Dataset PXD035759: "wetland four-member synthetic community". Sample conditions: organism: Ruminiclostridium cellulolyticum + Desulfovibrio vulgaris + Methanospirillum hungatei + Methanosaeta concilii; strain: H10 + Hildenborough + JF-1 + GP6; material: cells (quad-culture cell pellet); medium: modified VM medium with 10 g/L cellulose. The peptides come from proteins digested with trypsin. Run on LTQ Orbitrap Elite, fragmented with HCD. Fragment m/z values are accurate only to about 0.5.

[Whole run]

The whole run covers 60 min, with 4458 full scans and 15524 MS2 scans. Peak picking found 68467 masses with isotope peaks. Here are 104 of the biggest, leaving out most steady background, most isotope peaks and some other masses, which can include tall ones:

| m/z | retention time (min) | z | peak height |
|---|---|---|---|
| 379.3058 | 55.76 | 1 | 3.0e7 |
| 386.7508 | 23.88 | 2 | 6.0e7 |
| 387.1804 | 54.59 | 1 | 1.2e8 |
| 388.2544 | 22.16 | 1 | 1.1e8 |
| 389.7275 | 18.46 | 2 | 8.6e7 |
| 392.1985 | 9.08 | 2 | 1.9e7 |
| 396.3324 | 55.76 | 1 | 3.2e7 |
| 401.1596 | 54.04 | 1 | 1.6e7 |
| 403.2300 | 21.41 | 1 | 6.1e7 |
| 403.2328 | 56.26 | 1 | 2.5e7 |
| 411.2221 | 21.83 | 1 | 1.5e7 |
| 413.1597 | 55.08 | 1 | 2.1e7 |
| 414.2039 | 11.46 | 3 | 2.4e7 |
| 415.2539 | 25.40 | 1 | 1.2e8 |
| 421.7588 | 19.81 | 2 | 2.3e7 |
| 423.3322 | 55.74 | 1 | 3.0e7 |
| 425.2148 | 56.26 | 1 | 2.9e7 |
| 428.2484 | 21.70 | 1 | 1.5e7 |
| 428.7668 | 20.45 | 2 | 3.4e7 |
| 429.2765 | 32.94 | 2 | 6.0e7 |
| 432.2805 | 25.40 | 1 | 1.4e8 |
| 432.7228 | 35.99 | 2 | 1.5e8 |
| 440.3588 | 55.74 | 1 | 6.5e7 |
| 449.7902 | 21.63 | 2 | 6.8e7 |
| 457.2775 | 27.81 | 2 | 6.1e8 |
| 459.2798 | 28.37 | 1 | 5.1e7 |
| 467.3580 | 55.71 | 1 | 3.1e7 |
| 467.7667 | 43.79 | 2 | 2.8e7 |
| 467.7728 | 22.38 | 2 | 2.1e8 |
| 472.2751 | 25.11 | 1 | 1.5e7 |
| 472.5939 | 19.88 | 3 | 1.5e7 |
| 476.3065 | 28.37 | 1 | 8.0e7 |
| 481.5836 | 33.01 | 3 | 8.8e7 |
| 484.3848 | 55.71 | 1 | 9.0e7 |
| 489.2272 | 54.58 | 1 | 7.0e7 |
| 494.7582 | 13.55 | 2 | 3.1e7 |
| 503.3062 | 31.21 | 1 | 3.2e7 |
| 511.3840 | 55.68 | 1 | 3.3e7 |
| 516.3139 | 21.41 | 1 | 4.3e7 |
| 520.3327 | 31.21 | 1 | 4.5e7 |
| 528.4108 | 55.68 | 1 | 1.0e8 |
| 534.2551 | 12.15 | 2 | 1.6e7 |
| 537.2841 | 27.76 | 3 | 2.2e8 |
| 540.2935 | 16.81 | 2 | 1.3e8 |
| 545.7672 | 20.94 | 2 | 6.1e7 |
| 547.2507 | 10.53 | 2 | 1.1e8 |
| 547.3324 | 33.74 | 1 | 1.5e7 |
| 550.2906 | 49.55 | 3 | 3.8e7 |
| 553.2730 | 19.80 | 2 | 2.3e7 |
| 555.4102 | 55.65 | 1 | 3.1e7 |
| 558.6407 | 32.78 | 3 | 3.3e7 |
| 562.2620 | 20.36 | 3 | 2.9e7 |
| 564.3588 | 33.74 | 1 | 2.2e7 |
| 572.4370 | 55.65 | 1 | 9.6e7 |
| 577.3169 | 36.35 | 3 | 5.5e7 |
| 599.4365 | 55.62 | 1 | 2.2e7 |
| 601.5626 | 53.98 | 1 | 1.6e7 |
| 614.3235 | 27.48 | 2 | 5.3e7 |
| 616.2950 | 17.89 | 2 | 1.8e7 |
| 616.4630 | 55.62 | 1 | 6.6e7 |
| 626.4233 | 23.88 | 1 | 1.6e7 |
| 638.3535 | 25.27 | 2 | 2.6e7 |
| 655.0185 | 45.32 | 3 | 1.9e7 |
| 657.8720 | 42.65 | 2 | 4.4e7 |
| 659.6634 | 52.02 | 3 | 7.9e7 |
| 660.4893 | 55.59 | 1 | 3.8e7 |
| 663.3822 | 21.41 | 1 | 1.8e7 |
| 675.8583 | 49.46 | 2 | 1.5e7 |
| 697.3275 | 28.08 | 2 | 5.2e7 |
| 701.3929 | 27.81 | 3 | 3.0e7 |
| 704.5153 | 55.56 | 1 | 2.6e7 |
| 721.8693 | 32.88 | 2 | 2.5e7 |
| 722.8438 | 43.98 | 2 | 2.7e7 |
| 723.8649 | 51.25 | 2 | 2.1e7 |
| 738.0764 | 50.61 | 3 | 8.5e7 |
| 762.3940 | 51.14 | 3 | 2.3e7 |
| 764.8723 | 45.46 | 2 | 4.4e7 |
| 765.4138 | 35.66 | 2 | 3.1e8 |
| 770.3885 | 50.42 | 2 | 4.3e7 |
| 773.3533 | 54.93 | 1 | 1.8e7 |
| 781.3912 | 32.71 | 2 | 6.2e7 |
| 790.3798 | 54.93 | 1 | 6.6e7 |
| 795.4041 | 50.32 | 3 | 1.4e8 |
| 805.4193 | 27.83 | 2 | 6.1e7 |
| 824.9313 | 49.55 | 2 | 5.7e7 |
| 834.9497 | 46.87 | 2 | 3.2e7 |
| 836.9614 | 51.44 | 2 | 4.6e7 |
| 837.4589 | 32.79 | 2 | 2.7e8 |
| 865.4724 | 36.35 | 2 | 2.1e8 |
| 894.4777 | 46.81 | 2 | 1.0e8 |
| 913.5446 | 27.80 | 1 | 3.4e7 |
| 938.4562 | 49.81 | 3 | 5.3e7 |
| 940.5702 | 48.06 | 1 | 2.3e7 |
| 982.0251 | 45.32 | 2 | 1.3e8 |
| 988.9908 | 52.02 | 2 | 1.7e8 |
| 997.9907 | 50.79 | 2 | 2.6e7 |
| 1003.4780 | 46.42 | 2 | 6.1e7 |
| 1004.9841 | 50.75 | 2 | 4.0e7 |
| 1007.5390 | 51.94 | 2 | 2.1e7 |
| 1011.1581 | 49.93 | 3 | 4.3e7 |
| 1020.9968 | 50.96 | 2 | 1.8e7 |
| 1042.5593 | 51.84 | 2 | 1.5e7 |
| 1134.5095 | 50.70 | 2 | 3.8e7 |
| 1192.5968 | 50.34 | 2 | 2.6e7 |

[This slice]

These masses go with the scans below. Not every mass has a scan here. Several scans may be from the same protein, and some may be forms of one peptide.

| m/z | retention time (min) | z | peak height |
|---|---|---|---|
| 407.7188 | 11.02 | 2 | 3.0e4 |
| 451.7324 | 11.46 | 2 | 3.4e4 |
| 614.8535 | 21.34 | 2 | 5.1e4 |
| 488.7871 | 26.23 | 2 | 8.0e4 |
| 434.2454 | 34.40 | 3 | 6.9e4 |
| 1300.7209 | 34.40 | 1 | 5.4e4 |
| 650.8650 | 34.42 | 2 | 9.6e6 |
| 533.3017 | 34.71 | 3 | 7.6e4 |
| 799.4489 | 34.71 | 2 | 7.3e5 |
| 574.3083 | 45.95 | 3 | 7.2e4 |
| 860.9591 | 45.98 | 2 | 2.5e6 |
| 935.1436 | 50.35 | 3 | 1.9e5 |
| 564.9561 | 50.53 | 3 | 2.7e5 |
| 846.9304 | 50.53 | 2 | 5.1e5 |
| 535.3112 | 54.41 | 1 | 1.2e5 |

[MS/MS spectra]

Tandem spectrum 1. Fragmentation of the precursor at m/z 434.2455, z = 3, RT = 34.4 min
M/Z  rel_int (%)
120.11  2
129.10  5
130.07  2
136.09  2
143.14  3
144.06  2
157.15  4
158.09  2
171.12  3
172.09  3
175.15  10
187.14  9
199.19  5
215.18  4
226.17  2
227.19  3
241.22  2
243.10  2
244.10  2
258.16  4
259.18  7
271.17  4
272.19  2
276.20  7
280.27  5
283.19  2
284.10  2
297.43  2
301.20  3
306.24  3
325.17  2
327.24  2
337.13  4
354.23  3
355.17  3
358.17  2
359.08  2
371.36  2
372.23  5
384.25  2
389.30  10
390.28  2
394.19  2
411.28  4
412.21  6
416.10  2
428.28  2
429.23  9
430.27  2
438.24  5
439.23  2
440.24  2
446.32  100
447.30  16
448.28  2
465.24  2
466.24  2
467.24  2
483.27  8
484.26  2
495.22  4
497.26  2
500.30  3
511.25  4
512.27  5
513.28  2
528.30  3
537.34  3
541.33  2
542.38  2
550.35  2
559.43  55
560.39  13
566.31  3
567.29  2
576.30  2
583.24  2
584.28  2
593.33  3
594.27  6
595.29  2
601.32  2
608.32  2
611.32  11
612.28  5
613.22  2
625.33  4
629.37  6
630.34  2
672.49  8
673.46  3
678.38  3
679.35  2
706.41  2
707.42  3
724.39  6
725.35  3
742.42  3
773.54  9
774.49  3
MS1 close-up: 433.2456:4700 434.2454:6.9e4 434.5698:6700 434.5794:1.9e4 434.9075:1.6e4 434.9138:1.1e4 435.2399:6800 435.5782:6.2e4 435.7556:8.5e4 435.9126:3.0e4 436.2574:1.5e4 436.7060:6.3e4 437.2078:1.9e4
Fragment matches: 129.10 -> b2, 157.15 -> y1-18, 175.15 -> y1, 276.20 -> y2, 354.23 -> b4-18, 355.17 -> b4-17, 389.30 -> y3, 390.28 -> y3 iso1, 412.21 -> b5-17, 429.23 -> b5, 430.27 -> b5 iso1, 446.32 -> y4, 447.30 -> y4 iso1, 528.30 -> b6, 542.38 -> y5-17, 559.43 -> y5, 560.39 -> y5 iso1, 611.32 -> b7-18, 629.37 -> b7, 630.34 -> b7 iso1, 672.49 -> y6, 673.46 -> y6 iso1, 742.42 -> b8, 773.54 -> y7, 774.49 -> y7 iso1
Match: AGENGVTIIGLTR [high, 99%]
From: Transcription attenuation protein MtrB (Ccel_1460, B8I1Y8)

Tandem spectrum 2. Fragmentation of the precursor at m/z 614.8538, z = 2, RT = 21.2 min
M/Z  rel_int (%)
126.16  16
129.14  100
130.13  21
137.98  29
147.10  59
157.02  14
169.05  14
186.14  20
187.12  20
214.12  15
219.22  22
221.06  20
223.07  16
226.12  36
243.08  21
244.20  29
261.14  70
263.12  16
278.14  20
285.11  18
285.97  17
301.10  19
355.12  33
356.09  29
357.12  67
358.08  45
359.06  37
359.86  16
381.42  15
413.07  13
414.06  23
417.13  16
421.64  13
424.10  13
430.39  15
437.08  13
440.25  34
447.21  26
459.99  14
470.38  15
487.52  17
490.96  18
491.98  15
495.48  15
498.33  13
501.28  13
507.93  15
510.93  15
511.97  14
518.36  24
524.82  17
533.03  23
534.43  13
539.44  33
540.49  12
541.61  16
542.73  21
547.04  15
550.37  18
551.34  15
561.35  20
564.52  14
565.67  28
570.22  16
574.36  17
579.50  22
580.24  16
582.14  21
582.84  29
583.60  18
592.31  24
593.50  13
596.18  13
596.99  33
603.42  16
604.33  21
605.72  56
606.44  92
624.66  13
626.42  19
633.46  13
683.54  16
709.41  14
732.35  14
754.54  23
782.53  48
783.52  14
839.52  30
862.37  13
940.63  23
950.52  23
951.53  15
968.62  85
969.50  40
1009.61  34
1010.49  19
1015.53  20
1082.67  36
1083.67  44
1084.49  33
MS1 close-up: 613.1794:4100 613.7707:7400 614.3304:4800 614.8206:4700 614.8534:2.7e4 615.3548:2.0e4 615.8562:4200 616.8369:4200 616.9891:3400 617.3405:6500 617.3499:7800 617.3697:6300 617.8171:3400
Fragment matches: 129.14 -> a1, 147.10 -> y1, 244.20 -> y2-17, 261.14 -> y2, 440.25 -> b4, 447.21 -> y4, 539.44 -> b5, 540.49 -> b5 iso1, 603.42 -> y6, 605.72 -> parent-18^2+, 626.42 -> b6, 683.54 -> b7, 782.53 -> b8, 783.52 -> b8 iso1, 839.52 -> b9, 950.52 -> b10-18, 968.62 -> b10, 969.50 -> b10 iso1, 1082.67 -> b11
Match: RLGLVSGVGENK [high, 99%]
From: S-layer domain protein (Ccel_3019, B8I8X9)

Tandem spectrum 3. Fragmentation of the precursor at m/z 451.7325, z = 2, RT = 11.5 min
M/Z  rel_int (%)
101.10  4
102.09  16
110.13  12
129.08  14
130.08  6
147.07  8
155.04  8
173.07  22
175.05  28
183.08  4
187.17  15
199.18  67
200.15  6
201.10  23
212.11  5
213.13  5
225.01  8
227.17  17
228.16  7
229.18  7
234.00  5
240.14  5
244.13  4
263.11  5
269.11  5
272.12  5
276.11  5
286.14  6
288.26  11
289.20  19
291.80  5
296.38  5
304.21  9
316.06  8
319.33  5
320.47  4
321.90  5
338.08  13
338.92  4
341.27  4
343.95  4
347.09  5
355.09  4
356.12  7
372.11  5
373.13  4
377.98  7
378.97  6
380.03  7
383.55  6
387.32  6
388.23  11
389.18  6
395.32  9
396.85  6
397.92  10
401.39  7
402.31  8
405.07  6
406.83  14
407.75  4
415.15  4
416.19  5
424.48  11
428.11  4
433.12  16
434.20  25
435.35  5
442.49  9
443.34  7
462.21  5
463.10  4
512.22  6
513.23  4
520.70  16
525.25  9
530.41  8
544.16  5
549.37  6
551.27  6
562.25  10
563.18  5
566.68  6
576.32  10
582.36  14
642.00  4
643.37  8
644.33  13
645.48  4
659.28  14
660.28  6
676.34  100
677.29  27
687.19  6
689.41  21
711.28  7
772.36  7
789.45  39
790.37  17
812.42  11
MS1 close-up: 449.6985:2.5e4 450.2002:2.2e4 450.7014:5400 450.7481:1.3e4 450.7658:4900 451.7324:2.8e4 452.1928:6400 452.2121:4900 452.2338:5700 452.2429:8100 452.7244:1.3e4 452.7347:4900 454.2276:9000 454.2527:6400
Fragment matches: 175.05 -> y1, 199.18 -> a2, 227.17 -> b2, 286.14 -> y2-18, 304.21 -> y2, 341.27 -> b3, 395.32 -> y6^2+, 415.15 -> y3-18, 416.19 -> y3-17, 433.12 -> y3, 562.25 -> y4, 582.36 -> b5-17, 659.28 -> y5-17, 660.28 -> y5-17 iso1, 676.34 -> y5, 677.29 -> y5 iso1, 711.28 -> b6-17, 772.36 -> y6-17, 789.45 -> y6, 790.37 -> y6 iso1
Match: ILNEEER [fairly high, 90%]
From: Probable septum site-determining protein MinC (minC, B8I6C2)

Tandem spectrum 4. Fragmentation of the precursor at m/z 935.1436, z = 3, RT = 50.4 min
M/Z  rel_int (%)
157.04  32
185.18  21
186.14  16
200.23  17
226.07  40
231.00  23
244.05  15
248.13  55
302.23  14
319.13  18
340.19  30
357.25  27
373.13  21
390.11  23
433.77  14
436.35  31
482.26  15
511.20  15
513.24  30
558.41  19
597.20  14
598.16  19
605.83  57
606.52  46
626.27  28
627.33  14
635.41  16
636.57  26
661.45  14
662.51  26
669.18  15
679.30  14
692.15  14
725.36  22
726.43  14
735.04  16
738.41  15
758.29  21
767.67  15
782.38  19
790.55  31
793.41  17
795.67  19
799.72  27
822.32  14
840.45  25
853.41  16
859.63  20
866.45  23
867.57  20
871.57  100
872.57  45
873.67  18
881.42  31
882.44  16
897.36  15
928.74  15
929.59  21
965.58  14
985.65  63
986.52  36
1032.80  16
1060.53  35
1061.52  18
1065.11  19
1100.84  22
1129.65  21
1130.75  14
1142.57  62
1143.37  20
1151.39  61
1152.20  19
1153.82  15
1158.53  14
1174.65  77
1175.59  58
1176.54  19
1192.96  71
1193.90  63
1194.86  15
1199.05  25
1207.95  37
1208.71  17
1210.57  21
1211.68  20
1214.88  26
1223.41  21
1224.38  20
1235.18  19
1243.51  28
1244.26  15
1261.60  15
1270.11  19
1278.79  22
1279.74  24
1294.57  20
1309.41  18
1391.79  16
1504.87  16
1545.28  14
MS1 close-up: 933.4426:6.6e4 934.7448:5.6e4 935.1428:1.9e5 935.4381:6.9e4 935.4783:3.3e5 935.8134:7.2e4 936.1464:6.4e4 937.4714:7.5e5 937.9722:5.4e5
Fragment matches: 226.07 -> b2-18, 244.05 -> b2, 248.13 -> y2, 302.23 -> y3-17, 319.13 -> y3, 373.13 -> b3-18 or y4-17, 390.11 -> y4, 635.41 -> b5, 782.38 -> b6, 871.57 -> y9, 872.57 -> y9 iso1, 881.42 -> b7, 882.44 -> b7 iso1, 929.59 -> parent-18^3+, 1065.11 -> b19^2+, 1100.84 -> b20^2+, 1151.39 -> b21^2+, 1207.95 -> b22^2+, 1243.51 -> b23^2+, 1261.60 -> b11-17, 1278.79 -> b11 or b24^2+, 1391.79 -> b12, 1504.87 -> b13
Match: NEFDEFVKPTAILENGKPVATIAAND [high, 99%]
From: 2,3-bisphosphoglycerate-independent phosphoglycerate mutase (gpmI, B8I4U4)

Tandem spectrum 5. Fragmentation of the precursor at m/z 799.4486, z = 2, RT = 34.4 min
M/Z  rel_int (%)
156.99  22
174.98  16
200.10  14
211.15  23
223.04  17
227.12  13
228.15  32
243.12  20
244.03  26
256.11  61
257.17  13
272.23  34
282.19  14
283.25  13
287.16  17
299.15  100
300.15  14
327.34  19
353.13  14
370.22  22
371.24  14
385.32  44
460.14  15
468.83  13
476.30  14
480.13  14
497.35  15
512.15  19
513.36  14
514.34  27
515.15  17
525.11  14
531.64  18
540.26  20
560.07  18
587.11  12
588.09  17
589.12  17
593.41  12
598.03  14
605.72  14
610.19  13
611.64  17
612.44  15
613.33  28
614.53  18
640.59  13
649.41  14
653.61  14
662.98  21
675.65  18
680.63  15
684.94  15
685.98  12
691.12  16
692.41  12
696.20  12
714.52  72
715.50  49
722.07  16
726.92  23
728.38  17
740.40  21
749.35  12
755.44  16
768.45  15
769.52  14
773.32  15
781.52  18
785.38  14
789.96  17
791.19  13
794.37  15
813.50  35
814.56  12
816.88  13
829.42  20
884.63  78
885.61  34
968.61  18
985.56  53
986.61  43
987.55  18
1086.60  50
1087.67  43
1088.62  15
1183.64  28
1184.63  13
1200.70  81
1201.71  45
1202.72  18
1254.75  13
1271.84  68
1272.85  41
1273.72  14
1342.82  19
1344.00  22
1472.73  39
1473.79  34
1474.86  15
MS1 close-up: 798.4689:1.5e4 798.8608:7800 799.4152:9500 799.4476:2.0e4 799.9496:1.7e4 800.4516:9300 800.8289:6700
Fragment matches: 156.99 -> b2, 228.15 -> a3, 256.11 -> b3, 272.23 -> y2, 327.34 -> b4, 370.22 -> a5, 385.32 -> y3, 497.35 -> y4-17, 514.34 -> y4, 613.33 -> b7 or y5, 714.52 -> y6, 768.45 -> b9-17, 785.38 -> b9, 813.50 -> y7, 814.56 -> y7 iso1, 884.63 -> y8, 885.61 -> y8 iso1, 968.61 -> y9-17 or b11-17, 985.56 -> y9, 1086.60 -> y10, 1087.67 -> y10 iso1, 1183.64 -> y11-17, 1184.63 -> y11-17 iso1, 1200.70 -> y11, 1201.71 -> y11 iso1, 1254.75 -> y12-17, 1271.84 -> y12, 1272.85 -> y12 iso1, 1342.82 -> y13
Match: VGVAANTTAVTVEIPR [high, 99%]
From: S-layer domain protein (Ccel_3019, B8I8X9)

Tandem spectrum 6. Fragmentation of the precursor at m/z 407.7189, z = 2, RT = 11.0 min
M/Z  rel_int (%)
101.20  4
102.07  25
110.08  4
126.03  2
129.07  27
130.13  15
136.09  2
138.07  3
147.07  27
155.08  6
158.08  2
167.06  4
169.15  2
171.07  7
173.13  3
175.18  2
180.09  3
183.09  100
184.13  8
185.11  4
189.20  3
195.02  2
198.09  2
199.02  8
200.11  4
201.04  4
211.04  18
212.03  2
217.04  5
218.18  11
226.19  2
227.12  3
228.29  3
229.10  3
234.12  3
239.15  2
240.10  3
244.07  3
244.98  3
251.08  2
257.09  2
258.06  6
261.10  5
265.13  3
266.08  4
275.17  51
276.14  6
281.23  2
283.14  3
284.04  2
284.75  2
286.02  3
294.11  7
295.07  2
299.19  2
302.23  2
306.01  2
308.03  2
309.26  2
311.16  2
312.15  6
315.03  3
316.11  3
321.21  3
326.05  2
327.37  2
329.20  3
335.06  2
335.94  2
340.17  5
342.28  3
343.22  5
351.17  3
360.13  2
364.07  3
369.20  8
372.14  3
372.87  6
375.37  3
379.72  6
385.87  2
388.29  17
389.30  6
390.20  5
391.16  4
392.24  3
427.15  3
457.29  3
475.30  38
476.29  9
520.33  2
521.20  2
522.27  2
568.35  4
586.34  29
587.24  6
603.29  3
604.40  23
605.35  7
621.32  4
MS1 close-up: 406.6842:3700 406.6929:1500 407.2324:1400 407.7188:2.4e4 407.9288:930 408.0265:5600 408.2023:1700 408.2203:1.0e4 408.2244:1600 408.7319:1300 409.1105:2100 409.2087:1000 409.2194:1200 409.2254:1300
Fragment matches: 129.07 -> y1-18, 147.07 -> y1, 183.09 -> a2, 211.04 -> b2, 275.17 -> y2, 312.15 -> b3, 586.34 -> y5-18, 604.40 -> y5, 605.35 -> y5 iso1
Match: [-17.0265]-QVTLDQK [medium, 75%]
From: Polysaccharide biosynthesis protein, putative (DVUA0040, Q72WP9, Nitratidesulfovibrio vulgaris), if the peptide is right

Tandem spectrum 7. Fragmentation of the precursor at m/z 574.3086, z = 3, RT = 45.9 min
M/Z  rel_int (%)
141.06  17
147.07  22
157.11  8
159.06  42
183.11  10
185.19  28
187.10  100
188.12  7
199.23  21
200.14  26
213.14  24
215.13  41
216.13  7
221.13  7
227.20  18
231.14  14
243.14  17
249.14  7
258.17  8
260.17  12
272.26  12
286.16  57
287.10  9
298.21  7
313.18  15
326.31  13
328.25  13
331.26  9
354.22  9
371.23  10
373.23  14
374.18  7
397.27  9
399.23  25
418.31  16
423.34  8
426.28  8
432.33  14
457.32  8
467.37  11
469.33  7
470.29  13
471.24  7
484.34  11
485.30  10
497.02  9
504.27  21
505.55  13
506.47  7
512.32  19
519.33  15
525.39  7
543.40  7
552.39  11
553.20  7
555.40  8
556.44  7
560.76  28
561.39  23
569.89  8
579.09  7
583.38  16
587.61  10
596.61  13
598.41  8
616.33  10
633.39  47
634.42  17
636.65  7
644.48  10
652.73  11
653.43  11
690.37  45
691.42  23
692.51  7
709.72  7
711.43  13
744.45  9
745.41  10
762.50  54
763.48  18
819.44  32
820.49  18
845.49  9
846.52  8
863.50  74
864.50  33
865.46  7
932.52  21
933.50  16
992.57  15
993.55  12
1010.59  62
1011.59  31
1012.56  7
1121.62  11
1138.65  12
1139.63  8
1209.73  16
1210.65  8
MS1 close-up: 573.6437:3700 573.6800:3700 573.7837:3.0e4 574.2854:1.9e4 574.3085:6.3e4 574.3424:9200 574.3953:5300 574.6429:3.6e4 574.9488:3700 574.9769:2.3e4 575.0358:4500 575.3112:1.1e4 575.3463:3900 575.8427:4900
Fragment matches: 147.07 -> y1, 159.06 -> a2, 187.10 -> b2, 258.17 -> a3, 260.17 -> y2 or y5^2+, 286.16 -> b3, 331.26 -> y3, 371.23 -> a4, 399.23 -> b4, 418.31 -> y4, 423.34 -> y8-18^2+, 432.33 -> y8^2+, 484.34 -> a5, 512.32 -> b5, 519.33 -> y5, 555.40 -> a6, 569.89 -> y10^2+, 583.38 -> b6, 616.33 -> y6-17, 633.39 -> y6, 634.42 -> y6 iso1, 711.43 -> b7, 744.45 -> y7-18, 745.41 -> y7-17, 762.50 -> y7, 763.48 -> y7 iso1, 863.50 -> y8, 864.50 -> y8 iso1, 1010.59 -> y9, 1011.59 -> y9 iso1, 1121.62 -> y10-17, 1138.65 -> y10, 1139.63 -> y10 iso1, 1209.73 -> y11, 1210.65 -> y11 iso1
Match: GEVLLAQFTENTSAIK [high, 99%]
From: Transcription attenuation protein MtrB (Ccel_1460, B8I1Y8)

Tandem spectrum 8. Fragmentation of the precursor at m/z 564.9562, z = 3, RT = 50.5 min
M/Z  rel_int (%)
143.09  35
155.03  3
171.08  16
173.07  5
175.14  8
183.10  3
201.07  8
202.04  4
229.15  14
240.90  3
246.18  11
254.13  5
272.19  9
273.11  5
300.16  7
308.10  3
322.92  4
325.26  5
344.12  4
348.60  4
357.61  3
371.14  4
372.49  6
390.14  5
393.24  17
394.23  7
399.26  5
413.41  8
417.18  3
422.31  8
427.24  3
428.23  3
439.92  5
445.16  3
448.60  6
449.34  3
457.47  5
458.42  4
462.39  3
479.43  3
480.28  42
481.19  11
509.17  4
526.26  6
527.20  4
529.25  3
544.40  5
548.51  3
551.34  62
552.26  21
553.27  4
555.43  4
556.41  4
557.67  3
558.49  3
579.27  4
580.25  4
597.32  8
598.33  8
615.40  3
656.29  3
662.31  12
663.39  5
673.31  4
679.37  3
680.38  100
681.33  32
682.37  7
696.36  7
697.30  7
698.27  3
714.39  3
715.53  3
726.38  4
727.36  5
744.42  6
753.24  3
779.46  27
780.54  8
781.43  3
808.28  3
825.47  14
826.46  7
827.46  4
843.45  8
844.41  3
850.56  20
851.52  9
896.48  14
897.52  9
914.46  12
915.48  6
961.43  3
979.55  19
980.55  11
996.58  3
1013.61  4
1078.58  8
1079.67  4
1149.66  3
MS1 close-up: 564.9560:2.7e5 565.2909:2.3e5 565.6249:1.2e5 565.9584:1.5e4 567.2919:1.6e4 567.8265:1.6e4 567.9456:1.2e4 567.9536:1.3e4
Fragment matches: 143.09 -> a2, 171.08 -> b2, 175.14 -> y1, 229.15 -> y2-17 or b5^2+, 246.18 -> y2, 254.13 -> b3-18, 272.19 -> b3, 325.26 -> b4-18, 393.24 -> y3, 413.41 -> b9-18^2+, 480.28 -> y4, 481.19 -> y4 iso1, 526.26 -> b6-18, 544.40 -> b6, 551.34 -> y5, 552.26 -> y5 iso1, 597.32 -> b7-18, 598.33 -> b7-17 or b13-18^2+, 615.40 -> b7, 662.31 -> y6-18, 680.38 -> y6, 681.33 -> y6 iso1, 696.36 -> b8-18, 714.39 -> b8, 779.46 -> y7, 780.54 -> y7 iso1, 825.47 -> b9-18, 843.45 -> b9, 844.41 -> b9 iso1, 850.56 -> y8, 851.52 -> y8 iso1, 896.48 -> b10-18, 897.52 -> b10-18 iso1, 914.46 -> b10, 915.48 -> b10 iso1, 979.55 -> y9, 980.55 -> y9 iso1, 1013.61 -> b11, 1078.58 -> y10, 1079.67 -> y10 iso1, 1149.66 -> y11
Match: GLTANSAVEAVEASFAR [high, 99%]
From: 2,3-bisphosphoglycerate-independent phosphoglycerate mutase (gpmI, B8I4U4)

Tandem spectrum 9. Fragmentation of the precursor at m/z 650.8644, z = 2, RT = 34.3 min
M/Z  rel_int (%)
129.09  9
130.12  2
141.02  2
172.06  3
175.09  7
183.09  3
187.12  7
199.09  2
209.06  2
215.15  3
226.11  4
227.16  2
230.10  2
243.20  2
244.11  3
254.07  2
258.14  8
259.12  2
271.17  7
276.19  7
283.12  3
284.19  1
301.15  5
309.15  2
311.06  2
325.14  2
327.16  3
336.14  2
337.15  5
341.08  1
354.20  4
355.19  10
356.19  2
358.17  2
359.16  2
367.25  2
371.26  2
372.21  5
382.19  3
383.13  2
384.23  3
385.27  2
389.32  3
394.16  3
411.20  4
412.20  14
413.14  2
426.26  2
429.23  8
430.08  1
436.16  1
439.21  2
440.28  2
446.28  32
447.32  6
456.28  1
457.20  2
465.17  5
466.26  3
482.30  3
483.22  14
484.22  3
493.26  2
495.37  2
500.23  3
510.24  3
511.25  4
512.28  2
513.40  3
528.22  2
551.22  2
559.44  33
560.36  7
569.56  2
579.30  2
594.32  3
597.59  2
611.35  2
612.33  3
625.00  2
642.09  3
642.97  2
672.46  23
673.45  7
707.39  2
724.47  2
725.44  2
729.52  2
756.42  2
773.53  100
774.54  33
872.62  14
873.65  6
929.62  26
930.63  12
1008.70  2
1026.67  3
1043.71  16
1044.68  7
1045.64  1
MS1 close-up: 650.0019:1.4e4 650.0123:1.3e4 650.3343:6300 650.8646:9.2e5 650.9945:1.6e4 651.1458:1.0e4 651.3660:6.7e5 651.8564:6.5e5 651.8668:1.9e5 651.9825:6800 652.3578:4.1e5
The same neutral mass as scan 1, in a different charge state and at about the same time. Shared peaks include that scan's b5, y1, y2, y3, y4, y5, y6 and y7.
Fragment matches: 129.09 -> b2, 175.09 -> y1, 258.14 -> b3, 276.19 -> y2, 354.20 -> b4-18, 355.19 -> b4-17, 356.19 -> b4-17 iso1, 372.21 -> b4, 389.32 -> y3, 411.20 -> b5-18, 412.20 -> b5-17, 413.14 -> b5-17 iso1, 429.23 -> b5, 430.08 -> b5 iso1, 446.28 -> y4, 447.32 -> y4 iso1, 510.24 -> b6-18, 511.25 -> b6-17, 512.28 -> b6-17 iso1, 559.44 -> y5, 560.36 -> y5 iso1, 611.35 -> b7-18, 612.33 -> b7-17, 672.46 -> y6, 673.45 -> y6 iso1, 724.47 -> b8-18, 773.53 -> y7, 774.54 -> y7 iso1, 872.62 -> y8, 873.65 -> y8 iso1, 929.62 -> y9, 930.63 -> y9 iso1, 1026.67 -> y10-17, 1043.71 -> y10, 1044.68 -> y10 iso1
Match: AGENGVTIIGLTR [high, 99%]
From: Transcription attenuation protein MtrB (Ccel_1460, B8I1Y8)

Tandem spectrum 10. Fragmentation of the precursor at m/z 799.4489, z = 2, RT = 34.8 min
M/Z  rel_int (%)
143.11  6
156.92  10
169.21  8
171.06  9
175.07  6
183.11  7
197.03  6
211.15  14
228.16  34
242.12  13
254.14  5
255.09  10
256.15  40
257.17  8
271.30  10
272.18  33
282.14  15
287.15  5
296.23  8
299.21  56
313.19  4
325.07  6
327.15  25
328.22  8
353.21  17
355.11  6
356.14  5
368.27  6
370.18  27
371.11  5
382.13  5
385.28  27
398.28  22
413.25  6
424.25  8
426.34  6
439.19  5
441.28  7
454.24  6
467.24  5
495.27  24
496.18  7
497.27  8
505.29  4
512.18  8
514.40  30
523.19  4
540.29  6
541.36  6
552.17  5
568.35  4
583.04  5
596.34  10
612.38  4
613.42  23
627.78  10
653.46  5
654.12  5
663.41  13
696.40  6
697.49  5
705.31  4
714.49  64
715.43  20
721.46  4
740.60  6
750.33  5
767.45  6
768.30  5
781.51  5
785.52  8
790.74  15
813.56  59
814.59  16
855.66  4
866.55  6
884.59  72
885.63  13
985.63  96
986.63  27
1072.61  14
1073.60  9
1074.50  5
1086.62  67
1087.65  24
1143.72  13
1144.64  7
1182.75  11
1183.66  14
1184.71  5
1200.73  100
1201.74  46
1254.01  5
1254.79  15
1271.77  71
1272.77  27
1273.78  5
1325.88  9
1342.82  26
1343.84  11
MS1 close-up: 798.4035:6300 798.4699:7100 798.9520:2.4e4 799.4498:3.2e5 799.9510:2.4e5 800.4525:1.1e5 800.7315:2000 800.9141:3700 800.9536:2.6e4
Same precursor as scan 5 and at about the same time. The peaks in common include scan 5's y4, y7, y8, y9, y10, y11, y12 and y13.
Fragment matches: 175.07 -> y1, 228.16 -> a3, 254.14 -> y2-18, 256.15 -> b3, 272.18 -> y2, 327.15 -> b4, 368.27 -> y3-17, 385.28 -> y3, 398.28 -> b5, 495.27 -> b6-17, 496.18 -> b6-17 iso1, 497.27 -> y4-17, 514.40 -> y4, 596.34 -> b7-17, 613.42 -> b7 or y5, 714.49 -> y6 or b8, 721.46 -> y14^2+, 767.45 -> b9-18, 785.52 -> b9, 790.74 -> parent-18^2+, 813.56 -> y7, 814.59 -> y7 iso1, 884.59 -> y8, 885.63 -> y8 iso1, 985.63 -> y9, 986.63 -> y9 iso1, 1086.62 -> y10, 1087.65 -> y10 iso1, 1182.75 -> y11-18, 1183.66 -> y11-17, 1184.71 -> y11-17 iso1, 1200.73 -> y11, 1201.74 -> y11 iso1, 1254.79 -> y12-17, 1271.77 -> y12, 1272.77 -> y12 iso1, 1342.82 -> y13, 1343.84 -> y13 iso1
Match: VGVAANTTAVTVEIPR [high, 99%]
From: S-layer domain protein (Ccel_3019, B8I8X9)

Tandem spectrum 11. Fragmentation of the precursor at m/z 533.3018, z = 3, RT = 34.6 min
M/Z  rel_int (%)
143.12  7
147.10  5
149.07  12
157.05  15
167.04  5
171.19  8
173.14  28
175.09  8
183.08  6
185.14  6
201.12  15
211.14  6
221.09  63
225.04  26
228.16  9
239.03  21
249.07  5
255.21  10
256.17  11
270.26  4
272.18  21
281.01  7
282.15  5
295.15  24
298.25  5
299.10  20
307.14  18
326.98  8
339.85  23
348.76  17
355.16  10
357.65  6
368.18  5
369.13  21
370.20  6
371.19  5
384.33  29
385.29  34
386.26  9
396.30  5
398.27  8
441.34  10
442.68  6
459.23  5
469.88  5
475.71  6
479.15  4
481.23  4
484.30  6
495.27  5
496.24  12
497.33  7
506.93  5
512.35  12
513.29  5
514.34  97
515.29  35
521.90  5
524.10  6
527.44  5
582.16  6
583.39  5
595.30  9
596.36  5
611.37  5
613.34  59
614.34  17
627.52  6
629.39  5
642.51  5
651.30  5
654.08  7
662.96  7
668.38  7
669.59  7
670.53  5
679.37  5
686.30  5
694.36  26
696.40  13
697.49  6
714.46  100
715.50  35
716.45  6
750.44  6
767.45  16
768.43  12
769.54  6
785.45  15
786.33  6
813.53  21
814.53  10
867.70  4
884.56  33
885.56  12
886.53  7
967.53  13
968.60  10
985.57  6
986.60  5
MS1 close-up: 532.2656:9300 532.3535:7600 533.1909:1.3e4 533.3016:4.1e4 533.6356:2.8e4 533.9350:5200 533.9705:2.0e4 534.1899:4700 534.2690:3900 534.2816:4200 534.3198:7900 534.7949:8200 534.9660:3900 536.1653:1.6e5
Same neutral mass as scan 10, in a different charge state and at about the same time. Recurring here: scan 10's b3, b5, b9, y1, y2, y3, y4 and y7.
Fragment matches: 157.05 -> b2 or y1-18, 175.09 -> y1, 228.16 -> a3, 255.21 -> y2-17, 256.17 -> b3, 272.18 -> y2, 384.33 -> b9-18^2+, 385.29 -> y3, 386.26 -> y3 iso1, 398.27 -> b5, 495.27 -> b6-17, 512.35 -> b6, 513.29 -> b6 iso1, 514.34 -> y4, 515.29 -> y4 iso1, 595.30 -> b7-18 or y5-18, 613.34 -> b7 or y5, 696.40 -> y6-18 or b8-18, 714.46 -> y6 or b8, 767.45 -> b9-18, 785.45 -> b9, 786.33 -> b9 iso1, 813.53 -> y7, 814.53 -> y7 iso1, 884.56 -> y8 or b10
Match: VGVAANTTAVTVEIPR [high, 99%]
From: S-layer domain protein (Ccel_3019, B8I8X9)

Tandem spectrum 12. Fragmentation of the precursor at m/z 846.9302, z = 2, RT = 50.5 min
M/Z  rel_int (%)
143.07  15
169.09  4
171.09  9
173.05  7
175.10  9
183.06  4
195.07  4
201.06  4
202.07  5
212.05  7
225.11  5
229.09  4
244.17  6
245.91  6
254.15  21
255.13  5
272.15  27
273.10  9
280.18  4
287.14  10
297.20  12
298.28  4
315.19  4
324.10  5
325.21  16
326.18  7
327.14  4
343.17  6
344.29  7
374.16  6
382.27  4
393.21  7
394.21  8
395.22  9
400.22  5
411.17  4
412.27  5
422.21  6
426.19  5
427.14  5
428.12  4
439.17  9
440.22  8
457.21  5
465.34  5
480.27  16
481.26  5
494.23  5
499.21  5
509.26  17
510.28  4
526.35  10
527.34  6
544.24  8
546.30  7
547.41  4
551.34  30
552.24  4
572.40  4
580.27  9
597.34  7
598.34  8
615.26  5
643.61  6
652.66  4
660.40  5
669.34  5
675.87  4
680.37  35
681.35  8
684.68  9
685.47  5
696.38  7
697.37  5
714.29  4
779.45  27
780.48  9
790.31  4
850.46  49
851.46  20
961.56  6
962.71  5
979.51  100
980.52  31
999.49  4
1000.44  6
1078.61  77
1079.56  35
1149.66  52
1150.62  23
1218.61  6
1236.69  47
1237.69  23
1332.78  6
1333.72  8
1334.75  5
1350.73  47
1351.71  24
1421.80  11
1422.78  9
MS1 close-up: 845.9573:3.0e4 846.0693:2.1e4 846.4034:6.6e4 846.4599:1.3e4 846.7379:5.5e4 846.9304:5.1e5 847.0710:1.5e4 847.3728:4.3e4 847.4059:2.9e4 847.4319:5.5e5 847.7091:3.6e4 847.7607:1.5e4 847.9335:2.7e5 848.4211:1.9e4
Same neutral mass as scan 8, in a different charge state and at about the same time. Recurring here: that scan's y4, y5, y6, y7, y8, y9, y10 and y11.
Fragment matches: 143.07 -> a2, 171.09 -> b2, 175.10 -> y1, 229.09 -> y2-17, 244.17 -> a3, 254.15 -> b3-18, 272.15 -> b3, 315.19 -> a4, 325.21 -> b4-18, 343.17 -> b4, 393.21 -> y3, 439.17 -> b5-18, 457.21 -> b5, 480.27 -> y4, 481.26 -> y4 iso1, 526.35 -> b6-18, 544.24 -> b6, 551.34 -> y5, 552.24 -> y5 iso1, 597.34 -> b7-18, 598.34 -> b7-17, 615.26 -> b7, 675.87 -> y13^2+, 680.37 -> y6, 681.35 -> y6 iso1, 696.38 -> b8-18, 779.45 -> y7, 780.48 -> y7 iso1, 850.46 -> y8, 851.46 -> y8 iso1, 961.56 -> y9-18, 962.71 -> y9-18 iso1, 979.51 -> y9, 980.52 -> y9 iso1, 1078.61 -> y10, 1079.56 -> y10 iso1, 1149.66 -> y11, 1150.62 -> y11 iso1, 1218.61 -> y12-18, 1236.69 -> y12, 1237.69 -> y12 iso1, 1332.78 -> y13-18, 1333.72 -> y13-17, 1334.75 -> y13-17 iso1, 1350.73 -> y13, 1351.71 -> y13 iso1, 1421.80 -> y14, 1422.78 -> y14 iso1
Match: GLTANSAVEAVEASFAR [high, 99%]
From: 2,3-bisphosphoglycerate-independent phosphoglycerate mutase (gpmI, B8I4U4)

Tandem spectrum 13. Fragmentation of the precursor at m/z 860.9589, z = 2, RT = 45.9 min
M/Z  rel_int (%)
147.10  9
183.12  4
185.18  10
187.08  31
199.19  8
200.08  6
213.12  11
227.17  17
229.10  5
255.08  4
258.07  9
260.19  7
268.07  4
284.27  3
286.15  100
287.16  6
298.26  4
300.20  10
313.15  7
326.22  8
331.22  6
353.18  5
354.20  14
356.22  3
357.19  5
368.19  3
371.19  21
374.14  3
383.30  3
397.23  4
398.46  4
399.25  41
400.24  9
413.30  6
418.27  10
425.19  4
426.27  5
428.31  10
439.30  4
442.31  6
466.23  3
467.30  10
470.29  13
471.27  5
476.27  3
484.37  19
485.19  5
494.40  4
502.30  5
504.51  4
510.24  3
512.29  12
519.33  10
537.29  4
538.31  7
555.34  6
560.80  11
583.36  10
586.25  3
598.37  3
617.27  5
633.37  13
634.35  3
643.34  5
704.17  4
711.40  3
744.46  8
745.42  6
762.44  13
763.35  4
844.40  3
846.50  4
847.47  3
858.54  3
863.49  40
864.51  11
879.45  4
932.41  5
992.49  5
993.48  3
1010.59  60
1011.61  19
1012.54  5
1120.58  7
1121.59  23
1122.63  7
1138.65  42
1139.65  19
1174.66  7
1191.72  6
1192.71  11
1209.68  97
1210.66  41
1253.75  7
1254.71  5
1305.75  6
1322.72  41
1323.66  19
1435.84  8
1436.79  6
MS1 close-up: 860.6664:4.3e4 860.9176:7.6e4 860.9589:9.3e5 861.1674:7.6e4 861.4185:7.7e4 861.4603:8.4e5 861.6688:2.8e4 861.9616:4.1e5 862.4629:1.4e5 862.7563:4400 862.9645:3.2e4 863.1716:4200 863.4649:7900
The same neutral mass as scan 7, at another charge and at about the same time. Recurring here: scan 7's y4, y5, y6, y7, y8, y9, y10 and y11.
Fragment matches: 147.10 -> y1, 187.08 -> b2, 258.07 -> a3, 260.19 -> y2, 268.07 -> b3-18, 286.15 -> b3, 313.15 -> y3-18, 331.22 -> y3, 371.19 -> a4, 399.25 -> b4, 418.27 -> y4, 484.37 -> a5, 494.40 -> b5-18, 502.30 -> y5-17, 512.29 -> b5, 519.33 -> y5, 555.34 -> a6, 560.80 -> y10-18^2+, 583.36 -> b6, 633.37 -> y6, 634.35 -> y6 iso1, 711.40 -> b7, 744.46 -> y7-18, 762.44 -> y7, 763.35 -> y7 iso1, 846.50 -> y8-17, 858.54 -> b8, 863.49 -> y8, 864.51 -> y8 iso1, 992.49 -> y9-18, 1010.59 -> y9, 1011.61 -> y9 iso1, 1120.58 -> y10-18, 1121.59 -> y10-17, 1122.63 -> y10-17 iso1, 1138.65 -> y10, 1139.65 -> y10 iso1, 1174.66 -> a11, 1191.72 -> y11-18, 1209.68 -> y11, 1210.66 -> y11 iso1, 1305.75 -> y12-17, 1322.72 -> y12, 1323.66 -> y12 iso1, 1435.84 -> y13, 1436.79 -> y13 iso1
Match: GEVLLAQFTENTSAIK [high, 99%]
From: Transcription attenuation protein MtrB (Ccel_1460, B8I1Y8)

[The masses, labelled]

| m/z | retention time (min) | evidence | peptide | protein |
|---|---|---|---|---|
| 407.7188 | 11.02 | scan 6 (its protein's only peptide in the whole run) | [-17.0265]-QVTLDQK (uncertain) | Polysaccharide biosynthesis protein, putative (Q72WP9), if the peptide is right (rests on one peptide) |
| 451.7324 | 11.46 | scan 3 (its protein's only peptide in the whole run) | ILNEEER | minC (rests on one peptide) |
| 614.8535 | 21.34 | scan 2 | RLGLVSGVGENK | S-layer domain protein (B8I8X9) |
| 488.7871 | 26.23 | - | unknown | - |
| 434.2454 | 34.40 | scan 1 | AGENGVTIIGLTR | Transcription attenuation protein MtrB (B8I1Y8) |
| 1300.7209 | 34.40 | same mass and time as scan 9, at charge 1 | AGENGVTIIGLTR | Transcription attenuation protein MtrB (B8I1Y8) |
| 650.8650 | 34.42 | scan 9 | AGENGVTIIGLTR | Transcription attenuation protein MtrB (B8I1Y8) |
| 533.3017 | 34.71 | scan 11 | VGVAANTTAVTVEIPR | S-layer domain protein (B8I8X9) |
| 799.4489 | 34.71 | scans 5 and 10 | VGVAANTTAVTVEIPR | S-layer domain protein (B8I8X9) |
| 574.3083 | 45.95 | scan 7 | GEVLLAQFTENTSAIK | Transcription attenuation protein MtrB (B8I1Y8) |
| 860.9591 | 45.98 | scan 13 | GEVLLAQFTENTSAIK | Transcription attenuation protein MtrB (B8I1Y8) |
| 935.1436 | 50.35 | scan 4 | NEFDEFVKPTAILENGKPVATIAAND | gpmI |
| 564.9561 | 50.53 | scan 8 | GLTANSAVEAVEASFAR | gpmI |
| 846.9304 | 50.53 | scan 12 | GLTANSAVEAVEASFAR | gpmI |
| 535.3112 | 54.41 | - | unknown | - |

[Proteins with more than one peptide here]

- Scans 1, 7, 9 and 13: 2 peptides of Transcription attenuation protein MtrB (Ccel_1460, B8I1Y8). These scans cover residues 17-29 and 44-59 of its 77 residues.
- Scans 2, 5, 10 and 11: 2 peptides of S-layer domain protein (Ccel_3019, B8I8X9). These scans cover residues 268-283 and 509-520 of its 609 residues.
- Scans 4, 8 and 12: 2 peptides of 2,3-bisphosphoglycerate-independent phosphoglycerate mutase (gpmI, B8I4U4). These scans cover residues 210-252 of its 511 residues.